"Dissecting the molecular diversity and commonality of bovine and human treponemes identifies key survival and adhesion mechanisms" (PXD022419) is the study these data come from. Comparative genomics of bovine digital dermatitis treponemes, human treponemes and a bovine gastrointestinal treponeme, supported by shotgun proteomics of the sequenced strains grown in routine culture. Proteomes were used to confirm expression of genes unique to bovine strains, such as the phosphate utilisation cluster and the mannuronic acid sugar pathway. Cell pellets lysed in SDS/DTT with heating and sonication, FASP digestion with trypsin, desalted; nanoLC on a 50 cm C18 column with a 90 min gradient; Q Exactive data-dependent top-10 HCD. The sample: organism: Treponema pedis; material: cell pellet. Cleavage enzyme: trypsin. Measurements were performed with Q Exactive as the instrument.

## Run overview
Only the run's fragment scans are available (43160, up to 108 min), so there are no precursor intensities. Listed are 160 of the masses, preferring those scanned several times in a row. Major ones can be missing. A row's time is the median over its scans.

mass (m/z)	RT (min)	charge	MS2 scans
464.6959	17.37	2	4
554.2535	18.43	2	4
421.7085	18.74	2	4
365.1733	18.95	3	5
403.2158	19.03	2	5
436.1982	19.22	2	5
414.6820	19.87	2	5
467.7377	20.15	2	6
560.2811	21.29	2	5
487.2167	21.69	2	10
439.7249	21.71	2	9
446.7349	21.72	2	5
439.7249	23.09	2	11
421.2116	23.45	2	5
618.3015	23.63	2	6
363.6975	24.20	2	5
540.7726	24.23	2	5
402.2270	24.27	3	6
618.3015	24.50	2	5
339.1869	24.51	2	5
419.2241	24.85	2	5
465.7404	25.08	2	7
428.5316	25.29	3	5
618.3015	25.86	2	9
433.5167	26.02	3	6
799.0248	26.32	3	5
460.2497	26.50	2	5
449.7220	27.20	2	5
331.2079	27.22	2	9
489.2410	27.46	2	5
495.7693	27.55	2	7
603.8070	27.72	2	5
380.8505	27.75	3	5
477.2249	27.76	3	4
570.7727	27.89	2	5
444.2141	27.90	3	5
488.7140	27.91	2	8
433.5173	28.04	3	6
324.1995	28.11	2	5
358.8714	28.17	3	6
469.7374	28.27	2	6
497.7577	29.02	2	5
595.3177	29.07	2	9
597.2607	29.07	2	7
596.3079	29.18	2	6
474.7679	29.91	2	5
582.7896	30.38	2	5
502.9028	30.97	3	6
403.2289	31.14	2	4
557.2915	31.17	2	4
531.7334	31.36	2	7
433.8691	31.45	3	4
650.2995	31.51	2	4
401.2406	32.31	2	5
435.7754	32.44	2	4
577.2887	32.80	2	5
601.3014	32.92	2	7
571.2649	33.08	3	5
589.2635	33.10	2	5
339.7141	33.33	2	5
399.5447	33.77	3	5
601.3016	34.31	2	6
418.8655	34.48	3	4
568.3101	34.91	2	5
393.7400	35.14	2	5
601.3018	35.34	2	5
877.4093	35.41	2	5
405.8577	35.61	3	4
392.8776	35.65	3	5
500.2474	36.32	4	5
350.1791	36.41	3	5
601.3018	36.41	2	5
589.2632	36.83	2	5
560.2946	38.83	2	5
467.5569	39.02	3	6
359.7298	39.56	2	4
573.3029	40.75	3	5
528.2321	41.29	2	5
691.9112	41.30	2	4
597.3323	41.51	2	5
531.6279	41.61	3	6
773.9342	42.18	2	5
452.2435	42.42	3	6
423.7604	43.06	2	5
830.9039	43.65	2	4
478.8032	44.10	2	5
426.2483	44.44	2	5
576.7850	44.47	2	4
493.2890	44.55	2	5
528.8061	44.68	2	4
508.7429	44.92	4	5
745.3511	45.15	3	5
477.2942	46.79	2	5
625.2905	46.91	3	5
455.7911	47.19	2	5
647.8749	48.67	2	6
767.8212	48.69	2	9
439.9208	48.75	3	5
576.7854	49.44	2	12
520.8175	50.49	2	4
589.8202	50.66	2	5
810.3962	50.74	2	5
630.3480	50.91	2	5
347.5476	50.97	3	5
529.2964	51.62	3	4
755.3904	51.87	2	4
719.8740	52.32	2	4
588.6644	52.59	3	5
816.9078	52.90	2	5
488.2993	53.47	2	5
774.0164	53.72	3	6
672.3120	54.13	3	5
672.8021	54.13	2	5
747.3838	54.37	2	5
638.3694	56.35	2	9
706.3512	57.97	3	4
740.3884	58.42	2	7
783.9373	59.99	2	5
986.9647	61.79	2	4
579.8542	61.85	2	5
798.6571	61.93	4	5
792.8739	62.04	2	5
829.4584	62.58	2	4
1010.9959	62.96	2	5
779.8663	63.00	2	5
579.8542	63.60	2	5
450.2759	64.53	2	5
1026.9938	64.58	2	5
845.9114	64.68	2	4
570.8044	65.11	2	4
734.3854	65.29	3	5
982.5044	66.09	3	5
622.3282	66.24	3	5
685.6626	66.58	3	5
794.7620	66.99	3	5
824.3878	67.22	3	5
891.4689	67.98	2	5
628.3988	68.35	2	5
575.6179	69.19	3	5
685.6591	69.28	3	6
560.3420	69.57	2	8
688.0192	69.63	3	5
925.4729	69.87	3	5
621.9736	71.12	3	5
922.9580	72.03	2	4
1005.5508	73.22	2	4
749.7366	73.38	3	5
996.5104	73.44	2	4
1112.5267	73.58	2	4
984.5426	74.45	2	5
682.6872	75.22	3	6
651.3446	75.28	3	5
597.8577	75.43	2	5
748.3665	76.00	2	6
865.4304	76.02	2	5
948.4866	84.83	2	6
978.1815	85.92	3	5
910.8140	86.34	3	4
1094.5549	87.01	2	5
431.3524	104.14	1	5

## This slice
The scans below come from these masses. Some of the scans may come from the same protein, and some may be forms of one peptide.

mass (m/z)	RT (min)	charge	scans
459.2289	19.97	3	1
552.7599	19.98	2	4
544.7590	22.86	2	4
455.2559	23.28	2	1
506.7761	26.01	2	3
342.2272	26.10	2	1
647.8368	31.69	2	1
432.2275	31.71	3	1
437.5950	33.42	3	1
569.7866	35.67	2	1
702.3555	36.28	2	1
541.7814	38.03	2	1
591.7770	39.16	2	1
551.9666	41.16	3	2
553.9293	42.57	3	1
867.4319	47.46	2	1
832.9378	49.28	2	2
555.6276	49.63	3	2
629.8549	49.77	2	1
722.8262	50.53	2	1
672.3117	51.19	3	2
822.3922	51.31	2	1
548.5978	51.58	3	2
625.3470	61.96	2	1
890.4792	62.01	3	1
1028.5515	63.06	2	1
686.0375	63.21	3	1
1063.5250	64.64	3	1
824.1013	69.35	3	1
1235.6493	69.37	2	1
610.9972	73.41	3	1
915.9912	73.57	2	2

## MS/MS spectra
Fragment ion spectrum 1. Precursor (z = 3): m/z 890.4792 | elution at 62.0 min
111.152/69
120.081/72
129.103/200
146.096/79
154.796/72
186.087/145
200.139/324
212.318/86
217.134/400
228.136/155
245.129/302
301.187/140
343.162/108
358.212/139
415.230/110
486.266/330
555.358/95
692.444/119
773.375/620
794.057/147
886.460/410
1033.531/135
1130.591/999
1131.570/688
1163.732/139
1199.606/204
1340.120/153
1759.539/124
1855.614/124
Marked peaks:
y3: 301.187
y4: 415.230
y5: 486.266
y8: 773.375
y9: 886.460
y10: 1033.531
y11: 1130.591
b2: 200.139
b5: 555.358
y1-18: 129.103
internal AN: 186.087
internal PF-28: 217.134
internal IN: 228.136
internal PF: 245.129
internal DIN: 343.162
internal LPF: 358.212
imm(F): 120.081
Best hit: AKIELSSVANADINLPFITADANGPK (prob. 90%)

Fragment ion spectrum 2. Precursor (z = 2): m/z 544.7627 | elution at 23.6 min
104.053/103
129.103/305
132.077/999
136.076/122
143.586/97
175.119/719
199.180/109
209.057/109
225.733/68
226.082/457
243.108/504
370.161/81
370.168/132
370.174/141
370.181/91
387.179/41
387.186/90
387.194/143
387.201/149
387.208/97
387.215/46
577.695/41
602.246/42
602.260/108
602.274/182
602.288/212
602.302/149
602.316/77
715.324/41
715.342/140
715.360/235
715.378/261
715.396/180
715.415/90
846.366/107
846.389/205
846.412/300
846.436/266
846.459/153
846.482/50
Marked peaks:
y1: 175.119
y3: 387.201
y5: 602.288
y6: 715.378
y7: 846.412
b2: 243.108
y3-17: 370.174
b2-17: 226.082
imm(M): 104.053
Best hit: NQMITNPDR (prob. 99%)

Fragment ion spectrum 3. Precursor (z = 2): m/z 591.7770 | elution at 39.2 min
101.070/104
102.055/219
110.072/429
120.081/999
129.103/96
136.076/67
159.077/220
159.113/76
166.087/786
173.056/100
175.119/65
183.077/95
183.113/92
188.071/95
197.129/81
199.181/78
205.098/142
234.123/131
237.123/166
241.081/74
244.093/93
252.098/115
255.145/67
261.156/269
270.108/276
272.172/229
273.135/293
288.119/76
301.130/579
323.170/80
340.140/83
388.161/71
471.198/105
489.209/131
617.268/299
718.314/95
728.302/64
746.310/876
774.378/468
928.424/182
Marked peaks:
y1: 166.087
y2: 237.123
b2: 301.130
b3: 388.161
b4: 489.209
b5: 617.268
b6: 746.310
b4-18: 471.198
b6-18: 728.302
b8-18: 928.424
a2: 273.135
a6: 718.314
internal SA: 159.077
imm(Q): 101.070
imm(E): 102.055
imm(H): 110.072
imm(F): 120.081
imm(Y): 136.076
Best hit: HYSTQEISAF (prob. 99%)

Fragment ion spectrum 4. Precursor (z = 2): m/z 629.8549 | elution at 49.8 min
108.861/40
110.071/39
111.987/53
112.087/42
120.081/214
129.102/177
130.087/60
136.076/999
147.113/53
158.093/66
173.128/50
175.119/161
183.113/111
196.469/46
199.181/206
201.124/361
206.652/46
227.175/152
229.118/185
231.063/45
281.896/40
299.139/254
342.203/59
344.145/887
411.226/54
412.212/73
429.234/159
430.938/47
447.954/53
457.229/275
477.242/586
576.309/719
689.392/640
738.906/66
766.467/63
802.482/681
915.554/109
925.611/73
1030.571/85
Marked peaks:
y1: 175.119
y5: 477.242
y6: 576.309
y7: 689.392
y8: 802.482
y9: 915.554
b2: 229.118
b3: 344.145
b4: 457.229
y1-17: 158.093
a2: 201.124
a4: 429.234
internal IL-28: 199.181
internal IL: 227.175
internal DD: 231.063
internal DIL: 342.203
imm(R-17): 112.087
Best hit: IDDILLVGGSTR (prob. 99%)

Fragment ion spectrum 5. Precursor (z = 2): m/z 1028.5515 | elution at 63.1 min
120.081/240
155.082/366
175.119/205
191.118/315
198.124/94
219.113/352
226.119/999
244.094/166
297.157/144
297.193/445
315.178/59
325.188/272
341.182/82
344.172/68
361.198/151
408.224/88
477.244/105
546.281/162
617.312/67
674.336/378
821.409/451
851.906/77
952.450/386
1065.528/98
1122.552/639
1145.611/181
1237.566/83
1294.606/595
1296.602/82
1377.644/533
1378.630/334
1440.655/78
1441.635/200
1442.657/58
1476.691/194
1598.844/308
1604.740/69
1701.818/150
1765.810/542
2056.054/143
Marked peaks:
y1: 175.119
y5: 477.244
y11: 1145.611
b3: 244.094
Best hit: DAGLTPDKIDDILLVGGSTR (prob. 90%)

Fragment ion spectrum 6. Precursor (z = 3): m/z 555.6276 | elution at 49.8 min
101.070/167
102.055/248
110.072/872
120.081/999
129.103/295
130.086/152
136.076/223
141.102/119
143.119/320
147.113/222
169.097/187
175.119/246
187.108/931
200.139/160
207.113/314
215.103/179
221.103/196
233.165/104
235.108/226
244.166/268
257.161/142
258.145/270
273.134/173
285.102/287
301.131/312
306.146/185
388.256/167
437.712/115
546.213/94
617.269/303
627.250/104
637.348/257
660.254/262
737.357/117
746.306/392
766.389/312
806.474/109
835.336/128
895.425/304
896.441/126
Against scan 3, the neutral mass is about 482.32 Da heavier. Shared peaks include that scan's b2, b5 and b6.
Marked peaks:
y1: 147.113
y3: 388.256
y7: 806.474
b2: 301.131
b5: 617.269
b6: 746.306
y1-18: 129.103
y1-17: 130.086
y2-18: 257.161
y2-17: 258.145
a2: 273.134
internal SAF: 306.146
imm(Q): 101.070
imm(E): 102.055
imm(H): 110.072
imm(F): 120.081
imm(Y): 136.076
Best hit: HYSTQEISAFILQK (prob. 90%)

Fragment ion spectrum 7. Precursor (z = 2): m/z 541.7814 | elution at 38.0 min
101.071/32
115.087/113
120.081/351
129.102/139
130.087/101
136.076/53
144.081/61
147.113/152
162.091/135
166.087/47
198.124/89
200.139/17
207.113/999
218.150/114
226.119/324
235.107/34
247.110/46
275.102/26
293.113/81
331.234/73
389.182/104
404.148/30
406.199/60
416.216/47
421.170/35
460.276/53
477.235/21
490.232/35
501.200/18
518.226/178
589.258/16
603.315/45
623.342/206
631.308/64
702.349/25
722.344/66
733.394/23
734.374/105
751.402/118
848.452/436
Marked peaks:
y1: 147.113
y2: 218.150
y3: 331.234
y4: 460.276
y5: 623.342
y6: 751.402
y7: 848.452
b2: 235.107
y1-18: 129.102
y1-17: 130.087
y2-18: 200.139
y6-18: 733.394
y6-17: 734.374
y7-17^2: 416.216
a2: 207.113
internal PQ-28: 198.124
internal PQ: 226.119
internal YE-18: 275.102
internal YE: 293.113
internal PQY: 389.182
internal YEL: 406.199
internal QYE: 421.170
internal YELA: 477.235
internal PQYE: 518.226
internal PQYEL: 631.308
internal PQYELA: 702.349
imm(Q): 101.071
imm(F): 120.081
imm(Y): 136.076
Best hit: SFPQYELAK (prob. 99%)

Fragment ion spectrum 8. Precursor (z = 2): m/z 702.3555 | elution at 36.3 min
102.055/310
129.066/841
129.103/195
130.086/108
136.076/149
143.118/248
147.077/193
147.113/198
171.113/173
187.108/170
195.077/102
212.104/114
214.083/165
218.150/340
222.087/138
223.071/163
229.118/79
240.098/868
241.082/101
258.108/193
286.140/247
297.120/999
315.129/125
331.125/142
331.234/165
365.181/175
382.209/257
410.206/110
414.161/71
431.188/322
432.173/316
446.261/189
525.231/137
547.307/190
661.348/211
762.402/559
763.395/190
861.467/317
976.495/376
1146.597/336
Marked peaks:
y1: 147.113
y2: 218.150
y3: 331.234
y4: 446.261
y5: 547.307
y6: 661.348
y7: 762.402
y8: 861.467
y9: 976.495
y11: 1146.597
b2: 258.108
b3: 315.129
y1-18: 129.103
y1-17: 130.086
b2-18: 240.098
b2-17: 241.082
b3-18: 297.120
b4-18: 410.206
b5-18: 525.231
a1: 102.055
internal GL-28: 143.118
internal GL: 171.113
internal LD: 229.118
internal GLD: 286.140
internal NTD: 331.125
internal TNTD: 432.173
Best hit: EQGLDVTNTDIAK (prob. 99%)

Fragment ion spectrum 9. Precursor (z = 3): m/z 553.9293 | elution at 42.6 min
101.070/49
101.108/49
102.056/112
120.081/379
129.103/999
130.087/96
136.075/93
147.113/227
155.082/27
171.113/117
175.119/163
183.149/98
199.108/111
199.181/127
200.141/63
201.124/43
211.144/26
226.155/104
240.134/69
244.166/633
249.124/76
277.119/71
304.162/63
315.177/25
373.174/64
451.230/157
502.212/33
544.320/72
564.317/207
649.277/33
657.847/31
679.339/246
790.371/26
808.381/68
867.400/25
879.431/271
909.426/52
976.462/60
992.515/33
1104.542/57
Marked peaks:
y1: 175.119
y2: 304.162
y3: 451.230
y4: 564.317
y5: 679.339
y6: 808.381
y7: 909.426
b2: 200.141
y6-18: 790.371
imm(Q): 101.070
imm(K): 101.108
imm(E): 102.056
imm(F): 120.081
Best hit: AKFEQM[Oxidation]TEDLFER (prob. 99%)

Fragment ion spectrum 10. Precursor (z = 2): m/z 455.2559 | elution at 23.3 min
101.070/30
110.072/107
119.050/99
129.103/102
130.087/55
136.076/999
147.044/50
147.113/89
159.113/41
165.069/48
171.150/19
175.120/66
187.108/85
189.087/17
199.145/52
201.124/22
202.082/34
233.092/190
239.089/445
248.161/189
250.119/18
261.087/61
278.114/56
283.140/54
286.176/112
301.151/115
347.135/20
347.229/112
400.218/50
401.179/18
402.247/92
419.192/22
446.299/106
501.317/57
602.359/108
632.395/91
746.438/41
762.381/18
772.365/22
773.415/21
Marked peaks:
y1: 147.113
y2: 248.161
y3: 347.229
y4: 446.299
y6: 632.395
y7: 746.438
b2: 278.114
y1-18: 129.103
y1-17: 130.087
b2-17: 261.087
b3-18: 347.135
a2: 250.119
internal SV-28: 159.113
internal VV-28: 171.150
internal SV: 187.108
internal VV: 199.145
internal VT: 201.124
internal NS: 202.082
internal NSV-18: 283.140
internal SVV: 286.176
internal NSV: 301.151
internal NSVV: 400.218
imm(Y): 136.076
Best hit: YNSVVVTK (prob. 98%)

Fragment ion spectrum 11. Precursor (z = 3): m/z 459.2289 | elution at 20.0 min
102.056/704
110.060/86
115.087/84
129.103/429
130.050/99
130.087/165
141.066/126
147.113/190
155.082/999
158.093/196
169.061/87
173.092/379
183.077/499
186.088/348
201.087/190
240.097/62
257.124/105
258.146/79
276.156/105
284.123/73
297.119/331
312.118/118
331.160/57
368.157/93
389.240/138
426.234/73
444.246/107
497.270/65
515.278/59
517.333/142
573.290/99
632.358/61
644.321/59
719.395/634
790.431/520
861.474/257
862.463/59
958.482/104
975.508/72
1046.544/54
Marked peaks:
y1: 147.113
y2: 276.156
y3: 389.240
y4: 517.333
y5: 632.358
y6: 719.395
y7: 790.431
y8: 861.474
y9: 975.508
y10: 1046.544
b2: 201.087
y1-18: 129.103
y1-17: 130.087
y2-18: 258.146
y9-17: 958.482
b2-18: 183.077
b3-18: 312.118
a1: 102.056
a2: 173.092
internal AN-28: 158.093
internal AN: 186.088
internal ANA: 257.124
internal SDK: 331.160
internal SDKL: 444.246
Best hit: EAEANAASDKLEK (prob. 99%)

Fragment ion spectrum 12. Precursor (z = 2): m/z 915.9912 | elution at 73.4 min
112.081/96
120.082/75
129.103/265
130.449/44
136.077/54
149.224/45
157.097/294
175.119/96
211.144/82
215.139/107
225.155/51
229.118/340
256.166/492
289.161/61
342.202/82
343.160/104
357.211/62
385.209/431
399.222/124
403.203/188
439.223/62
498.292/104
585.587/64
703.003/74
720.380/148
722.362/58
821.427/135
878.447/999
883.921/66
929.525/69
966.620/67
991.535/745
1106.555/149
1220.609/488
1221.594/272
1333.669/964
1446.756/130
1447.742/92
Marked peaks:
y1: 175.119
y2: 289.161
y3: 403.203
y6: 720.380
y7: 821.427
y8: 878.447
y9: 991.535
y10: 1106.555
y11: 1220.609
y13: 1446.756
b2: 157.097
b3: 256.166
b4: 385.209
b5: 498.292
a2: 129.103
a4: 357.211
internal VE: 229.118
internal VEI: 342.202
internal LND: 343.160
imm(F): 120.082
Best hit: GVVEILNDIGTGFINNR (prob. 99%)

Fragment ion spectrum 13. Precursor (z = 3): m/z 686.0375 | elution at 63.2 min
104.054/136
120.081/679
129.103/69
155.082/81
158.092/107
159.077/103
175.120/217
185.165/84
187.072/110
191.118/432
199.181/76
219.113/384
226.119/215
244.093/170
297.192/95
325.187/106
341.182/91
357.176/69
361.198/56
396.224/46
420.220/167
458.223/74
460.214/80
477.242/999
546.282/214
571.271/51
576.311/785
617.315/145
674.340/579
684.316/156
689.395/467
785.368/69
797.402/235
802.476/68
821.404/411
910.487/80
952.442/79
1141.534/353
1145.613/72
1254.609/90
Same neutral mass as scan 5, at another charge and at about the same time. Recurring here: scan 5's b3, y1, y5 and y11.
Marked peaks:
y1: 175.120
y4: 420.220
y5: 477.242
y6: 576.311
y7: 689.395
y8: 802.476
y11: 1145.613
b2: 187.072
b3: 244.093
b4: 357.176
b5: 458.223
b11: 1141.534
b11^2: 571.271
b12: 1254.609
y1-17: 158.092
y5-17: 460.214
a2: 159.077
internal PDK: 341.182
internal PDKIDD: 684.316
Best hit: DAGLTPDKIDDILLVGGSTR (prob. 99%)

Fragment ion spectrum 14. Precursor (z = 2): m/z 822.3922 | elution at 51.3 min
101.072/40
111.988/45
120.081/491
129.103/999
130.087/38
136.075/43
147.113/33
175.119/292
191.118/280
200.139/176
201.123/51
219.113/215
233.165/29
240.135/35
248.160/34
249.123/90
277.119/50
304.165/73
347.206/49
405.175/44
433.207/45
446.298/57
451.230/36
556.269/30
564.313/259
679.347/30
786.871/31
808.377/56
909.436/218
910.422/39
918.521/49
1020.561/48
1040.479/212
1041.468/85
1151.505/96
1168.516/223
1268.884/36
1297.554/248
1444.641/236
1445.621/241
Relative to scan 9, this peptide measures about 16.00 Da lighter. Recurring here: scan 9's b2, y1, y2, y3, y4, y5, y6 and y7.
Marked peaks:
y1: 175.119
y2: 304.165
y3: 451.230
y4: 564.313
y5: 679.347
y6: 808.377
y7: 909.436
y8: 1040.479
y9: 1168.516
y10: 1297.554
y11: 1444.641
y12^2: 786.871
b2: 200.139
b3: 347.206
y9-17: 1151.505
internal FE-28: 249.123
internal FE: 277.119
internal FEQ: 405.175
imm(Q): 101.072
imm(F): 120.081
Best hit: AKFEQMTEDLFER (prob. 99%)

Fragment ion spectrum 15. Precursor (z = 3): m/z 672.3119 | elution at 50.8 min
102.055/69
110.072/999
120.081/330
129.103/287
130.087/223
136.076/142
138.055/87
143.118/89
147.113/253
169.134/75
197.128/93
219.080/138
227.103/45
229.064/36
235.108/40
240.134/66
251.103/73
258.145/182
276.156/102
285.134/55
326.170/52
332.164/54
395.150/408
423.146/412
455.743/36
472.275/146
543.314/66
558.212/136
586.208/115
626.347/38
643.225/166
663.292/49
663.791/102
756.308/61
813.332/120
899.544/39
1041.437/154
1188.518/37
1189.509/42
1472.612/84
Marked peaks: nothing assigned
Best hit: unidentified

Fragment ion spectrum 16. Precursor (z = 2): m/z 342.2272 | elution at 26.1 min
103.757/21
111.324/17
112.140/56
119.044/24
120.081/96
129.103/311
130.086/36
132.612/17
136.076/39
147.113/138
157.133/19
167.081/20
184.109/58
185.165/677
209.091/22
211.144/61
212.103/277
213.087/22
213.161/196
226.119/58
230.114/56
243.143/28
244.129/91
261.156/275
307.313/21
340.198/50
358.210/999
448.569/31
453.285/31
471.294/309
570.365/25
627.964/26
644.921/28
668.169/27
Marked peaks:
y1: 147.113
y5: 471.294
y6: 570.365
b2: 213.161
y1-18: 129.103
y1-17: 130.086
a2: 185.165
Best hit: IVGVPAK (prob. 40%)

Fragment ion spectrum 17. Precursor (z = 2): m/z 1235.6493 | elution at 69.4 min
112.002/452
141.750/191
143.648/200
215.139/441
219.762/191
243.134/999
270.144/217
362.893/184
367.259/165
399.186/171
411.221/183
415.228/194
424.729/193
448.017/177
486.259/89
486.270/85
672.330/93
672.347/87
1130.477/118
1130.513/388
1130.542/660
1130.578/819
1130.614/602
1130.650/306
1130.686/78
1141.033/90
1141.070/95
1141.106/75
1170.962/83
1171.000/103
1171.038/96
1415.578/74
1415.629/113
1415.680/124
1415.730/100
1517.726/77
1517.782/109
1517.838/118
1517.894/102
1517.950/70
Against scan 1, the neutral mass is about 199.13 Da lighter. Recurring here: scan 1's y4, y5 and y11.
Marked peaks:
y4: 415.228
y5: 486.270
y7: 672.330
y11: 1130.578
b2: 243.134
a2: 215.139
Best hit: IELSSVANADINLPFITADANGPK (prob. 60%)

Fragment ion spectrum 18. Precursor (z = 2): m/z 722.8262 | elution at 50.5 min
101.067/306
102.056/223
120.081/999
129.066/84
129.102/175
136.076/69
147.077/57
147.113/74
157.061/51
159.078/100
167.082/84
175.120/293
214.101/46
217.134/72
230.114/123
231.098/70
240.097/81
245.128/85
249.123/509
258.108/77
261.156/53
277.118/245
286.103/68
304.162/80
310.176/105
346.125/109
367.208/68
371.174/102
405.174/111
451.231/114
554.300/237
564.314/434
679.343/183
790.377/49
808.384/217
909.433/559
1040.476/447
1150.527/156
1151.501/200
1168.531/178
Relative to scan 14, the neutral mass is about 199.13 Da lighter. Recurring here: scan 14's y2, y3, y4, y5, y6, y7, y8 and y9.
Marked peaks:
y1: 175.120
y2: 304.162
y3: 451.231
y4: 564.314
y5: 679.343
y6: 808.384
y7: 909.433
y8: 1040.476
y9: 1168.531
b2: 277.118
b3: 405.174
y6-18: 790.377
y9-18: 1150.527
y9-17: 1151.501
a2: 249.123
internal EQ-28: 230.114
internal TE: 231.098
internal EQ-18: 240.097
internal EQ: 258.108
internal TED: 346.125
imm(E): 102.056
imm(F): 120.081
Best hit: FEQMTEDLFER (prob. 99%)

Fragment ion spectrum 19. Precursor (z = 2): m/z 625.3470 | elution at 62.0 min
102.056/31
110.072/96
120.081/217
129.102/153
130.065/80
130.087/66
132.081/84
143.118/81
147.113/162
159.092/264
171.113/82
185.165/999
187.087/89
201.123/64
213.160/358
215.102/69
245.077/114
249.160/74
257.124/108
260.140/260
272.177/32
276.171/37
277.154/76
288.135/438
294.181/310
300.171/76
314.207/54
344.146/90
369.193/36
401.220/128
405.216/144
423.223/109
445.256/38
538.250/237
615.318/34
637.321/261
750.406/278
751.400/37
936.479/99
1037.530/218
Marked peaks:
y1: 147.113
y2: 294.181
y3: 423.223
y4: 538.250
y5: 637.321
y6: 750.406
y7: 936.479
y8: 1037.530
b2: 213.160
b3: 314.207
y1-18: 129.102
y1-17: 130.087
y2-18: 276.171
y2-17: 277.154
y3-18: 405.216
a2: 185.165
internal VT: 201.123
internal VD: 215.102
internal DE: 245.077
internal TW-28: 260.140
internal WL-28: 272.177
internal TW: 288.135
internal WL: 300.171
internal VDE: 344.146
internal TWL: 401.220
imm(E): 102.056
imm(F): 120.081
imm(W): 159.092
Best hit: IVTWLVDEFK (prob. 99%)

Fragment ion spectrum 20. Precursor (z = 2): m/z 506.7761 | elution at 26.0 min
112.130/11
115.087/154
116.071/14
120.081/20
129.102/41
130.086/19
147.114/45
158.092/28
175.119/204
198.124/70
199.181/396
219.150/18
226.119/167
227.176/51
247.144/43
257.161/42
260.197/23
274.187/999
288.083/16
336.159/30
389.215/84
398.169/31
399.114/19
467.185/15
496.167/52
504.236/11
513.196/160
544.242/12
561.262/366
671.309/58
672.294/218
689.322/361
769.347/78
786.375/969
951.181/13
Marked peaks:
y1: 175.119
y2: 274.187
y3: 389.215
y4: 504.236
y5: 561.262
y6: 689.322
y7: 786.375
b2: 227.176
y1-17: 158.092
y2-17: 257.161
y6-18: 671.309
y6-17: 672.294
y6-18^2: 336.159
y7-17: 769.347
a2: 199.181
internal PQ-28: 198.124
internal PQ: 226.119
internal GDD: 288.083
internal PQGD: 398.169
internal PQGDD: 513.196
Best hit: IIPQGDDVR (prob. 99%)

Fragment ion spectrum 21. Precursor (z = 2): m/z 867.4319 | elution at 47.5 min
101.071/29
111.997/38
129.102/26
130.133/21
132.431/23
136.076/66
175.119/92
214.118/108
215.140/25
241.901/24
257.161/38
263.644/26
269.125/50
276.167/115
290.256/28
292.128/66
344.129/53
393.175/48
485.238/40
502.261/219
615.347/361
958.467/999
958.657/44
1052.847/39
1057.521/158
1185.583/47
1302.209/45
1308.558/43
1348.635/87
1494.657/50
Marked peaks:
y1: 175.119
y2: 276.167
y4: 502.261
y5: 615.347
y8: 958.467
y9: 1057.521
y10: 1185.583
y11: 1348.635
b3: 214.118
y4-17: 485.238
a2: 129.102
internal YQ: 292.128
internal PMD: 344.129
internal TYQ: 393.175
imm(Q): 101.071
imm(Y): 136.076
Best hit: VGGATYQVPMDIPETR (prob. 99%)

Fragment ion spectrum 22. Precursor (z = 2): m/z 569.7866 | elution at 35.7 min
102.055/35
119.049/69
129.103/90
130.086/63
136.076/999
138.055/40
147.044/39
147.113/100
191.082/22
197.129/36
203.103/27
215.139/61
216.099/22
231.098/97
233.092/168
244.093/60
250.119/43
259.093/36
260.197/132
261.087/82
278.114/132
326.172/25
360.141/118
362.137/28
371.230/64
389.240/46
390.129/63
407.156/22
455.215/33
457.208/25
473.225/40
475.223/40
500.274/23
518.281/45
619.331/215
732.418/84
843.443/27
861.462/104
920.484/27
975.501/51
Marked peaks:
y1: 147.113
y2: 260.197
y3: 389.240
y4: 518.281
y5: 619.331
y6: 732.418
y7: 861.462
y8: 975.501
b2: 278.114
b3: 407.156
y1-18: 129.103
y1-17: 130.086
y3-18: 371.230
y4-18: 500.274
y7-18: 843.443
b2-17: 261.087
b3-17: 390.129
a2: 250.119
internal LT-18: 197.129
internal TE-28: 203.103
internal LT: 215.139
internal NE-28: 216.099
internal TE: 231.098
internal NE: 244.093
internal EE: 259.093
internal TEE: 360.141
internal ELTE: 473.225
imm(E): 102.055
imm(Y): 136.076
Best hit: YNELTEELK (prob. 99%)

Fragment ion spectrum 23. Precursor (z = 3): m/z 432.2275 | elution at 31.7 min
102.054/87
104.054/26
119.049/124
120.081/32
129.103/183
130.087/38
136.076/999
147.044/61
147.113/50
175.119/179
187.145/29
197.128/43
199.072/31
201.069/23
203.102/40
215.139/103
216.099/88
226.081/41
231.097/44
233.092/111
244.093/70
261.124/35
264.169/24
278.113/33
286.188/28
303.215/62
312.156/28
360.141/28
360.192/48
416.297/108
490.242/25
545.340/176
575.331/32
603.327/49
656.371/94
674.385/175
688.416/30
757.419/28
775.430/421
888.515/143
Compared with scan 22, this peptide measures about 156.10 Da heavier. The peaks in common include that scan's b2. Shifted by that mass: that scan's y1 to 303.215 (y2 here), y2 to 416.297 (y3 here), y3 to 545.340 (y4 here), y4 to 674.385 (y5 here), y5 to 775.430 (y6 here).
Marked peaks:
y1: 175.119
y2: 303.215
y3: 416.297
y4: 545.340
y5: 674.385
y6: 775.430
y7: 888.515
b2: 278.113
y2-17: 286.188
y4-18^2: 264.169
y5-18: 656.371
y6-18: 757.419
internal LT-28: 187.145
internal LT-18: 197.128
internal TE-28: 203.102
internal LT: 215.139
internal NE-28: 216.099
internal NE-18: 226.081
internal TE: 231.097
internal NE: 244.093
internal TEE: 360.141
imm(E): 102.054
imm(Y): 136.076
Best hit: YNELTEELKR (prob. 99%)

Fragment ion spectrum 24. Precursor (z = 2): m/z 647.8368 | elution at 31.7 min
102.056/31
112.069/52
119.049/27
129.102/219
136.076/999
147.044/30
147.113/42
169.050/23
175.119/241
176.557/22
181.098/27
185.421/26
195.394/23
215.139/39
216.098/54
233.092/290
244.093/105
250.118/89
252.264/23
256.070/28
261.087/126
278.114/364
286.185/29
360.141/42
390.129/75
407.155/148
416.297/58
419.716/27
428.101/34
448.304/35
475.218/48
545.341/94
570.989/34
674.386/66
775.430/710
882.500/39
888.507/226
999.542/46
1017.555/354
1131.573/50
The same neutral mass as scan 23, in a different charge state and at about the same time. The peaks in common include scan 23's b2, y1, y3, y4, y5, y6 and y7.
Marked peaks:
y1: 175.119
y3: 416.297
y4: 545.341
y5: 674.386
y6: 775.430
y7: 888.507
y8: 1017.555
b2: 278.114
b3: 407.155
y2-17: 286.185
y8-18: 999.542
b2-17: 261.087
b3-17: 390.129
a2: 250.118
internal LT: 215.139
internal NE-28: 216.098
internal NE: 244.093
internal TEE: 360.141
imm(E): 102.056
imm(Y): 136.076
Best hit: YNELTEELKR (prob. 99%)

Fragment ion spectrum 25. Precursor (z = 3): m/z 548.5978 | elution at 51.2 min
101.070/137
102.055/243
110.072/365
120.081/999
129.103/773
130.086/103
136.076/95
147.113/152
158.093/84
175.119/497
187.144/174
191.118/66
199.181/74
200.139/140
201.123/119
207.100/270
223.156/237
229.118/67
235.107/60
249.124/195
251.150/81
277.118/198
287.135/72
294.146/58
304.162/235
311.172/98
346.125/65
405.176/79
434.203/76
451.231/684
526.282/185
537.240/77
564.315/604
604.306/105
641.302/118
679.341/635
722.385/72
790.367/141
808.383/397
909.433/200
Same neutral mass as scan 14, in a different charge state and at about the same time. Recurring here: that scan's b2, y1, y2, y3, y4, y5, y6 and y7.
Marked peaks:
y1: 175.119
y2: 304.162
y3: 451.231
y4: 564.315
y5: 679.341
y6: 808.383
y7: 909.433
b2: 200.139
b5: 604.306
y1-17: 158.093
y2-17: 287.135
y3-17: 434.203
y6-18: 790.367
b5-17^2: 294.146
internal DL-28: 201.123
internal DL: 229.118
internal FE-28: 249.124
internal FE: 277.118
internal TED: 346.125
internal FEQ: 405.176
imm(Q): 101.070
imm(E): 102.055
imm(F): 120.081
Best hit: AKFEQMTEDLFER (prob. 98%)

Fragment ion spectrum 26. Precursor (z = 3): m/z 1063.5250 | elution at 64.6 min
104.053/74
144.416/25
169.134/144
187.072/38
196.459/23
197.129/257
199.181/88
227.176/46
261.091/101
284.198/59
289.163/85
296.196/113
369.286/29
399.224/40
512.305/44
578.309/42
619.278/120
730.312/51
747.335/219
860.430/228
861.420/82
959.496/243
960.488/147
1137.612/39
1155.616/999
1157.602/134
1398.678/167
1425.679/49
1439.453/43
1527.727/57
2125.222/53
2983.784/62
Marked peaks:
y3: 289.163
y6: 619.278
y7: 747.335
y8: 860.430
y9: 959.496
y11: 1155.616
y11^2: 578.309
y14: 1398.678
y15: 1527.727
b2: 227.176
b3: 284.198
b5: 512.305
y7-17: 730.312
y11-18: 1137.612
a2: 199.181
internal PV-28: 169.134
internal EG: 187.072
internal PV: 197.129
internal ME: 261.091
internal PVV: 296.196
internal IGID: 399.224
imm(M): 104.053
Best hit: IIGIDLGTTNSC[Carbamidomethyl]VSVMEGGEPVVIQNSEGGR (prob. 90%)

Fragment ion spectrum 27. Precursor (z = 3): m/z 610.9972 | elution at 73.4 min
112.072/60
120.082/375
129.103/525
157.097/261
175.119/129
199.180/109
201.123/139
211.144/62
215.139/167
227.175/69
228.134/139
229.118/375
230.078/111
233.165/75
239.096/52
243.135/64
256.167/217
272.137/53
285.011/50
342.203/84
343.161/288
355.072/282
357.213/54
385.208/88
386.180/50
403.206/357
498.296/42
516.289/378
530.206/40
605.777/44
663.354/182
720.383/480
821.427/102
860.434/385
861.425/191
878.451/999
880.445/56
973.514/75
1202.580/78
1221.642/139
Same neutral mass as scan 12, in a different charge state and at about the same time. Shared peaks include that scan's b3, b4, b5, y1, y3, y6, y7 and y8.
Marked peaks:
y1: 175.119
y3: 403.206
y4: 516.289
y5: 663.354
y6: 720.383
y7: 821.427
y8: 878.451
b2: 157.097
b3: 256.167
b4: 385.208
b5: 498.296
y2-17: 272.137
y3-17: 386.180
y8-18: 860.434
y8-17: 861.425
y9-18: 973.514
y11-18: 1202.580
a2: 129.103
a4: 357.213
internal IL-28: 199.180
internal VE-28: 201.123
internal EI-28: 215.139
internal IL: 227.175
internal LN: 228.134
internal VE: 229.118
internal ND: 230.078
internal EI: 243.135
internal VEI: 342.203
internal LND: 343.161
imm(F): 120.082
Best hit: GVVEILNDIGTGFINNR (prob. 99%)

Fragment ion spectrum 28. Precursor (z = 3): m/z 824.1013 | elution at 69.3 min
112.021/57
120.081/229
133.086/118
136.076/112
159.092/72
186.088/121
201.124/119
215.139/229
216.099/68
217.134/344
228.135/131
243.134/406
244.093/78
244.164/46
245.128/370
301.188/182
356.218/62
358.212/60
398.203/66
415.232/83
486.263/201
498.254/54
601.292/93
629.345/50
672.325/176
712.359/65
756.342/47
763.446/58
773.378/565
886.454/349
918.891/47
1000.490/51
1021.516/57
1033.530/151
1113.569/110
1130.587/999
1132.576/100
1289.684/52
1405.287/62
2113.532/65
Compared with scan 1, the neutral mass is about 199.13 Da lighter. Recurring here: scan 1's y3, y4, y5, y8, y9, y10 and y11. Shifted by that mass: that scan's b5 to 356.218 (b3 here).
Marked peaks:
y2: 244.164
y3: 301.188
y4: 415.232
y5: 486.263
y6: 601.292
y7: 672.325
y8: 773.378
y9: 886.454
y10: 1033.530
y11: 1130.587
b2: 243.134
b3: 356.218
b6: 629.345
b10: 1000.490
b11: 1113.569
y4-17: 398.203
y8-17: 756.342
a2: 215.139
internal AN: 186.088
internal LS: 201.124
internal PF-28: 217.134
internal IN: 228.135
internal PF: 245.128
internal LPF: 358.212
imm(F): 120.081
Best hit: IELSSVANADINLPFITADANGPK (prob. 99%)

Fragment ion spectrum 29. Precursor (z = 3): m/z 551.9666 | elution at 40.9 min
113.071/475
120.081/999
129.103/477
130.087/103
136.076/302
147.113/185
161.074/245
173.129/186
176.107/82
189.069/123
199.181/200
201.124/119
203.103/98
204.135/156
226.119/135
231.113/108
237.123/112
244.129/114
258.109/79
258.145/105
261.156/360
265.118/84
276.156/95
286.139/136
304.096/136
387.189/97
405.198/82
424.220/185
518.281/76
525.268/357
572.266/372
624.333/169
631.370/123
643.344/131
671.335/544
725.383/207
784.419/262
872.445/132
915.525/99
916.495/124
Marked peaks:
y1: 147.113
y2: 204.135
y8: 915.525
b6: 624.333
y1-18: 129.103
y1-17: 130.087
a2: 199.181
Best hit: IIPQGDDVRIDIDGK (prob. 90%)
Looks chimeric with: GMDAVLIEEK (2+, m/z 552.79): b2 189.069, y2 276.156, b3 304.096, y3 405.198, y4 518.281, y5 631.370, y8 916.495

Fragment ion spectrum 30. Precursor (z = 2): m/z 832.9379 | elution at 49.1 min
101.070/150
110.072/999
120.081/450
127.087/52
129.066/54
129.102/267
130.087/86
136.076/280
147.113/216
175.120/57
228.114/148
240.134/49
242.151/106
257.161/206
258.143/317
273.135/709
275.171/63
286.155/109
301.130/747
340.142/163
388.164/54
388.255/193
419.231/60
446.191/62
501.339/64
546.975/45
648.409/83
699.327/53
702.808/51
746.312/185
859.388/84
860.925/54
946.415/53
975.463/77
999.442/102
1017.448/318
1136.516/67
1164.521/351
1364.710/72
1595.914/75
The same neutral mass as scan 6, in a different charge state. Recurring here: that scan's b2, b6, y1 and y3.
Marked peaks:
y1: 147.113
y2: 275.171
y3: 388.255
y4: 501.339
y5: 648.409
b2: 301.130
b3: 388.164
b6: 746.312
b7: 859.388
b8: 946.415
b9: 1017.448
b10: 1164.521
y1-18: 129.102
y1-17: 130.087
y2-18: 257.161
y2-17: 258.143
b9-18: 999.442
a2: 273.135
internal LQ: 242.151
internal ISAF: 419.231
internal STQE: 446.191
imm(Q): 101.070
imm(H): 110.072
imm(F): 120.081
imm(Y): 136.076
Best hit: HYSTQEISAFILQK (prob. 99%)

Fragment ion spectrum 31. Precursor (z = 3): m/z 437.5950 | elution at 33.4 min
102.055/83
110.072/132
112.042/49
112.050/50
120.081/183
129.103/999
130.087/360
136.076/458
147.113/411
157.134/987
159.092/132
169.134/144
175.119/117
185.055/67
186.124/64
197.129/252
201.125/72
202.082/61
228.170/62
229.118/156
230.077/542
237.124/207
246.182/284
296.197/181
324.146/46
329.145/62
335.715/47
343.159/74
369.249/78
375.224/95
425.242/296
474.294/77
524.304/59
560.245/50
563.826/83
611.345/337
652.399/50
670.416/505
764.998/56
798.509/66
Marked peaks:
y1: 147.113
y2: 246.182
y3: 375.224
y4: 474.294
y6: 670.416
y6^2: 335.715
y7: 798.509
y10^2: 563.826
y1-18: 129.103
y1-17: 130.087
y2-18: 228.170
y6-18: 652.399
a2: 157.134
internal PVV: 296.197
internal DNV: 329.145
internal LDN: 343.159
internal PVVE: 425.242
imm(E): 102.055
Best hit: ALDNVKPVVEVK (prob. 99%)

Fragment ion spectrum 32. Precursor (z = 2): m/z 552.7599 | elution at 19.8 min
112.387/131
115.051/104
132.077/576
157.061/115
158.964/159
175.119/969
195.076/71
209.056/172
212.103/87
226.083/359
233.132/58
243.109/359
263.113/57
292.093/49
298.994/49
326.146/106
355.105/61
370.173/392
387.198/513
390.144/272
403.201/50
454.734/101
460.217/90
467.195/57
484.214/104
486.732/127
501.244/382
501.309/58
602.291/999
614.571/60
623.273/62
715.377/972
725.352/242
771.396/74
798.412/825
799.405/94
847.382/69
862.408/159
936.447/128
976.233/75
Against scan 2, the neutral mass is about 15.99 Da heavier. Shared peaks include scan 2's b2, y1, y3, y5 and y6. Shifted by that mass: scan 2's y7 to 862.408.
Marked peaks:
y1: 175.119
y3: 387.198
y4: 501.244
y5: 602.291
y6: 715.377
y7: 862.408
b2: 243.109
b3: 390.144
y3-17: 370.173
y4-17: 484.214
y7-64: 798.412
y8-18^2: 486.732
b2-17: 226.083
b3-64: 326.146
internal NP: 212.103
Best hit: NQM[Oxidation]ITNPDR (prob. 99%)

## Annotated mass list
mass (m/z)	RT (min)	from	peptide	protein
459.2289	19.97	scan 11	EAEANAASDKLEK	a variant or close relative of dnaK
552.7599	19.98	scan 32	NQM[Oxidation]ITNPDR	a variant or close relative of dnaK
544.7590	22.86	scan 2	NQMITNPDR	a variant or close relative of dnaK
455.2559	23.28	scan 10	YNSVVVTK	rpsG
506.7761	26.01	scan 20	IIPQGDDVR	a variant or close relative of dnaK
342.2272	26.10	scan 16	IVGVPAK (only a guess)	a variant or close relative of dnaK, if the peptide is right
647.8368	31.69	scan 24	YNELTEELKR	a variant or close relative of dnaK
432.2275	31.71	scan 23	YNELTEELKR	a variant or close relative of dnaK
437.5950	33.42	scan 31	ALDNVKPVVEVK	rpsG
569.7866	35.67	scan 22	YNELTEELK	a variant or close relative of dnaK
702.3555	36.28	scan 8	EQGLDVTNTDIAK	Permease (S5ZRY0)
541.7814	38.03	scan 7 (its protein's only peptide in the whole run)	SFPQYELAK	megL (rests on one peptide)
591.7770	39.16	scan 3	HYSTQEISAF	a variant or close relative of dnaK
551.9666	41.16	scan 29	IIPQGDDVRIDIDGK	a variant or close relative of dnaK
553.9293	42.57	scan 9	AKFEQM[Oxidation]TEDLFER	a variant or close relative of dnaK
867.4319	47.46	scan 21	VGGATYQVPMDIPETR	rpsG
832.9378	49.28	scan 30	HYSTQEISAFILQK	a variant or close relative of dnaK
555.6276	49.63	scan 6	HYSTQEISAFILQK	a variant or close relative of dnaK
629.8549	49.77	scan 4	IDDILLVGGSTR	a variant or close relative of dnaK
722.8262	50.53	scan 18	FEQMTEDLFER	a variant or close relative of dnaK
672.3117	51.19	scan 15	unlabelled	-
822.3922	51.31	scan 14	AKFEQMTEDLFER	a variant or close relative of dnaK
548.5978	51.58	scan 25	AKFEQMTEDLFER	a variant or close relative of dnaK
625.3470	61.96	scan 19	IVTWLVDEFK	a variant or close relative of dnaK
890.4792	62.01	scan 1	AKIELSSVANADINLPFITADANGPK	a variant or close relative of dnaK
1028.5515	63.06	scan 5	DAGLTPDKIDDILLVGGSTR	a variant or close relative of dnaK
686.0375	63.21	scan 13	DAGLTPDKIDDILLVGGSTR	a variant or close relative of dnaK
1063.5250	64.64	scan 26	IIGIDLGTTNSC[Carbamidomethyl]VSVMEGGEPVVIQNSEGGR	a variant or close relative of dnaK
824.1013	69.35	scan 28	IELSSVANADINLPFITADANGPK	a variant or close relative of dnaK
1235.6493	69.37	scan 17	IELSSVANADINLPFITADANGPK (uncertain)	a variant or close relative of dnaK, if the peptide is right
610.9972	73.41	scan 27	GVVEILNDIGTGFINNR	Permease (S5ZRY0)
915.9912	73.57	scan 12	GVVEILNDIGTGFINNR	Permease (S5ZRY0)

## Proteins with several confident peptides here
- Scans 1, 2, 3, 4, 5, 6, 9, 11, 13, 14, 18, 19, 20, 22, 23, 24, 25, 26, 28, 29, 30 and 32: 16 peptides of Chaperone protein DnaK (dnaK, A0A0B7GVT9, Treponema phagedenis) or of its close relatives. Scans 16 and 17 may belong here too.
- Scans 8, 12 and 27: 2 peptides of Permease (TPE_0314, S5ZRY0, Treponema pedis). These scans cover residues 59-75 and 199-211 of its 243 residues.
- Scans 10, 21 and 31: 3 peptides of Small ribosomal subunit protein uS7 (rpsG, S6A1W2, Treponema pedis). These scans cover residues 18-25, 65-76 and 80-95 of its 156 residues.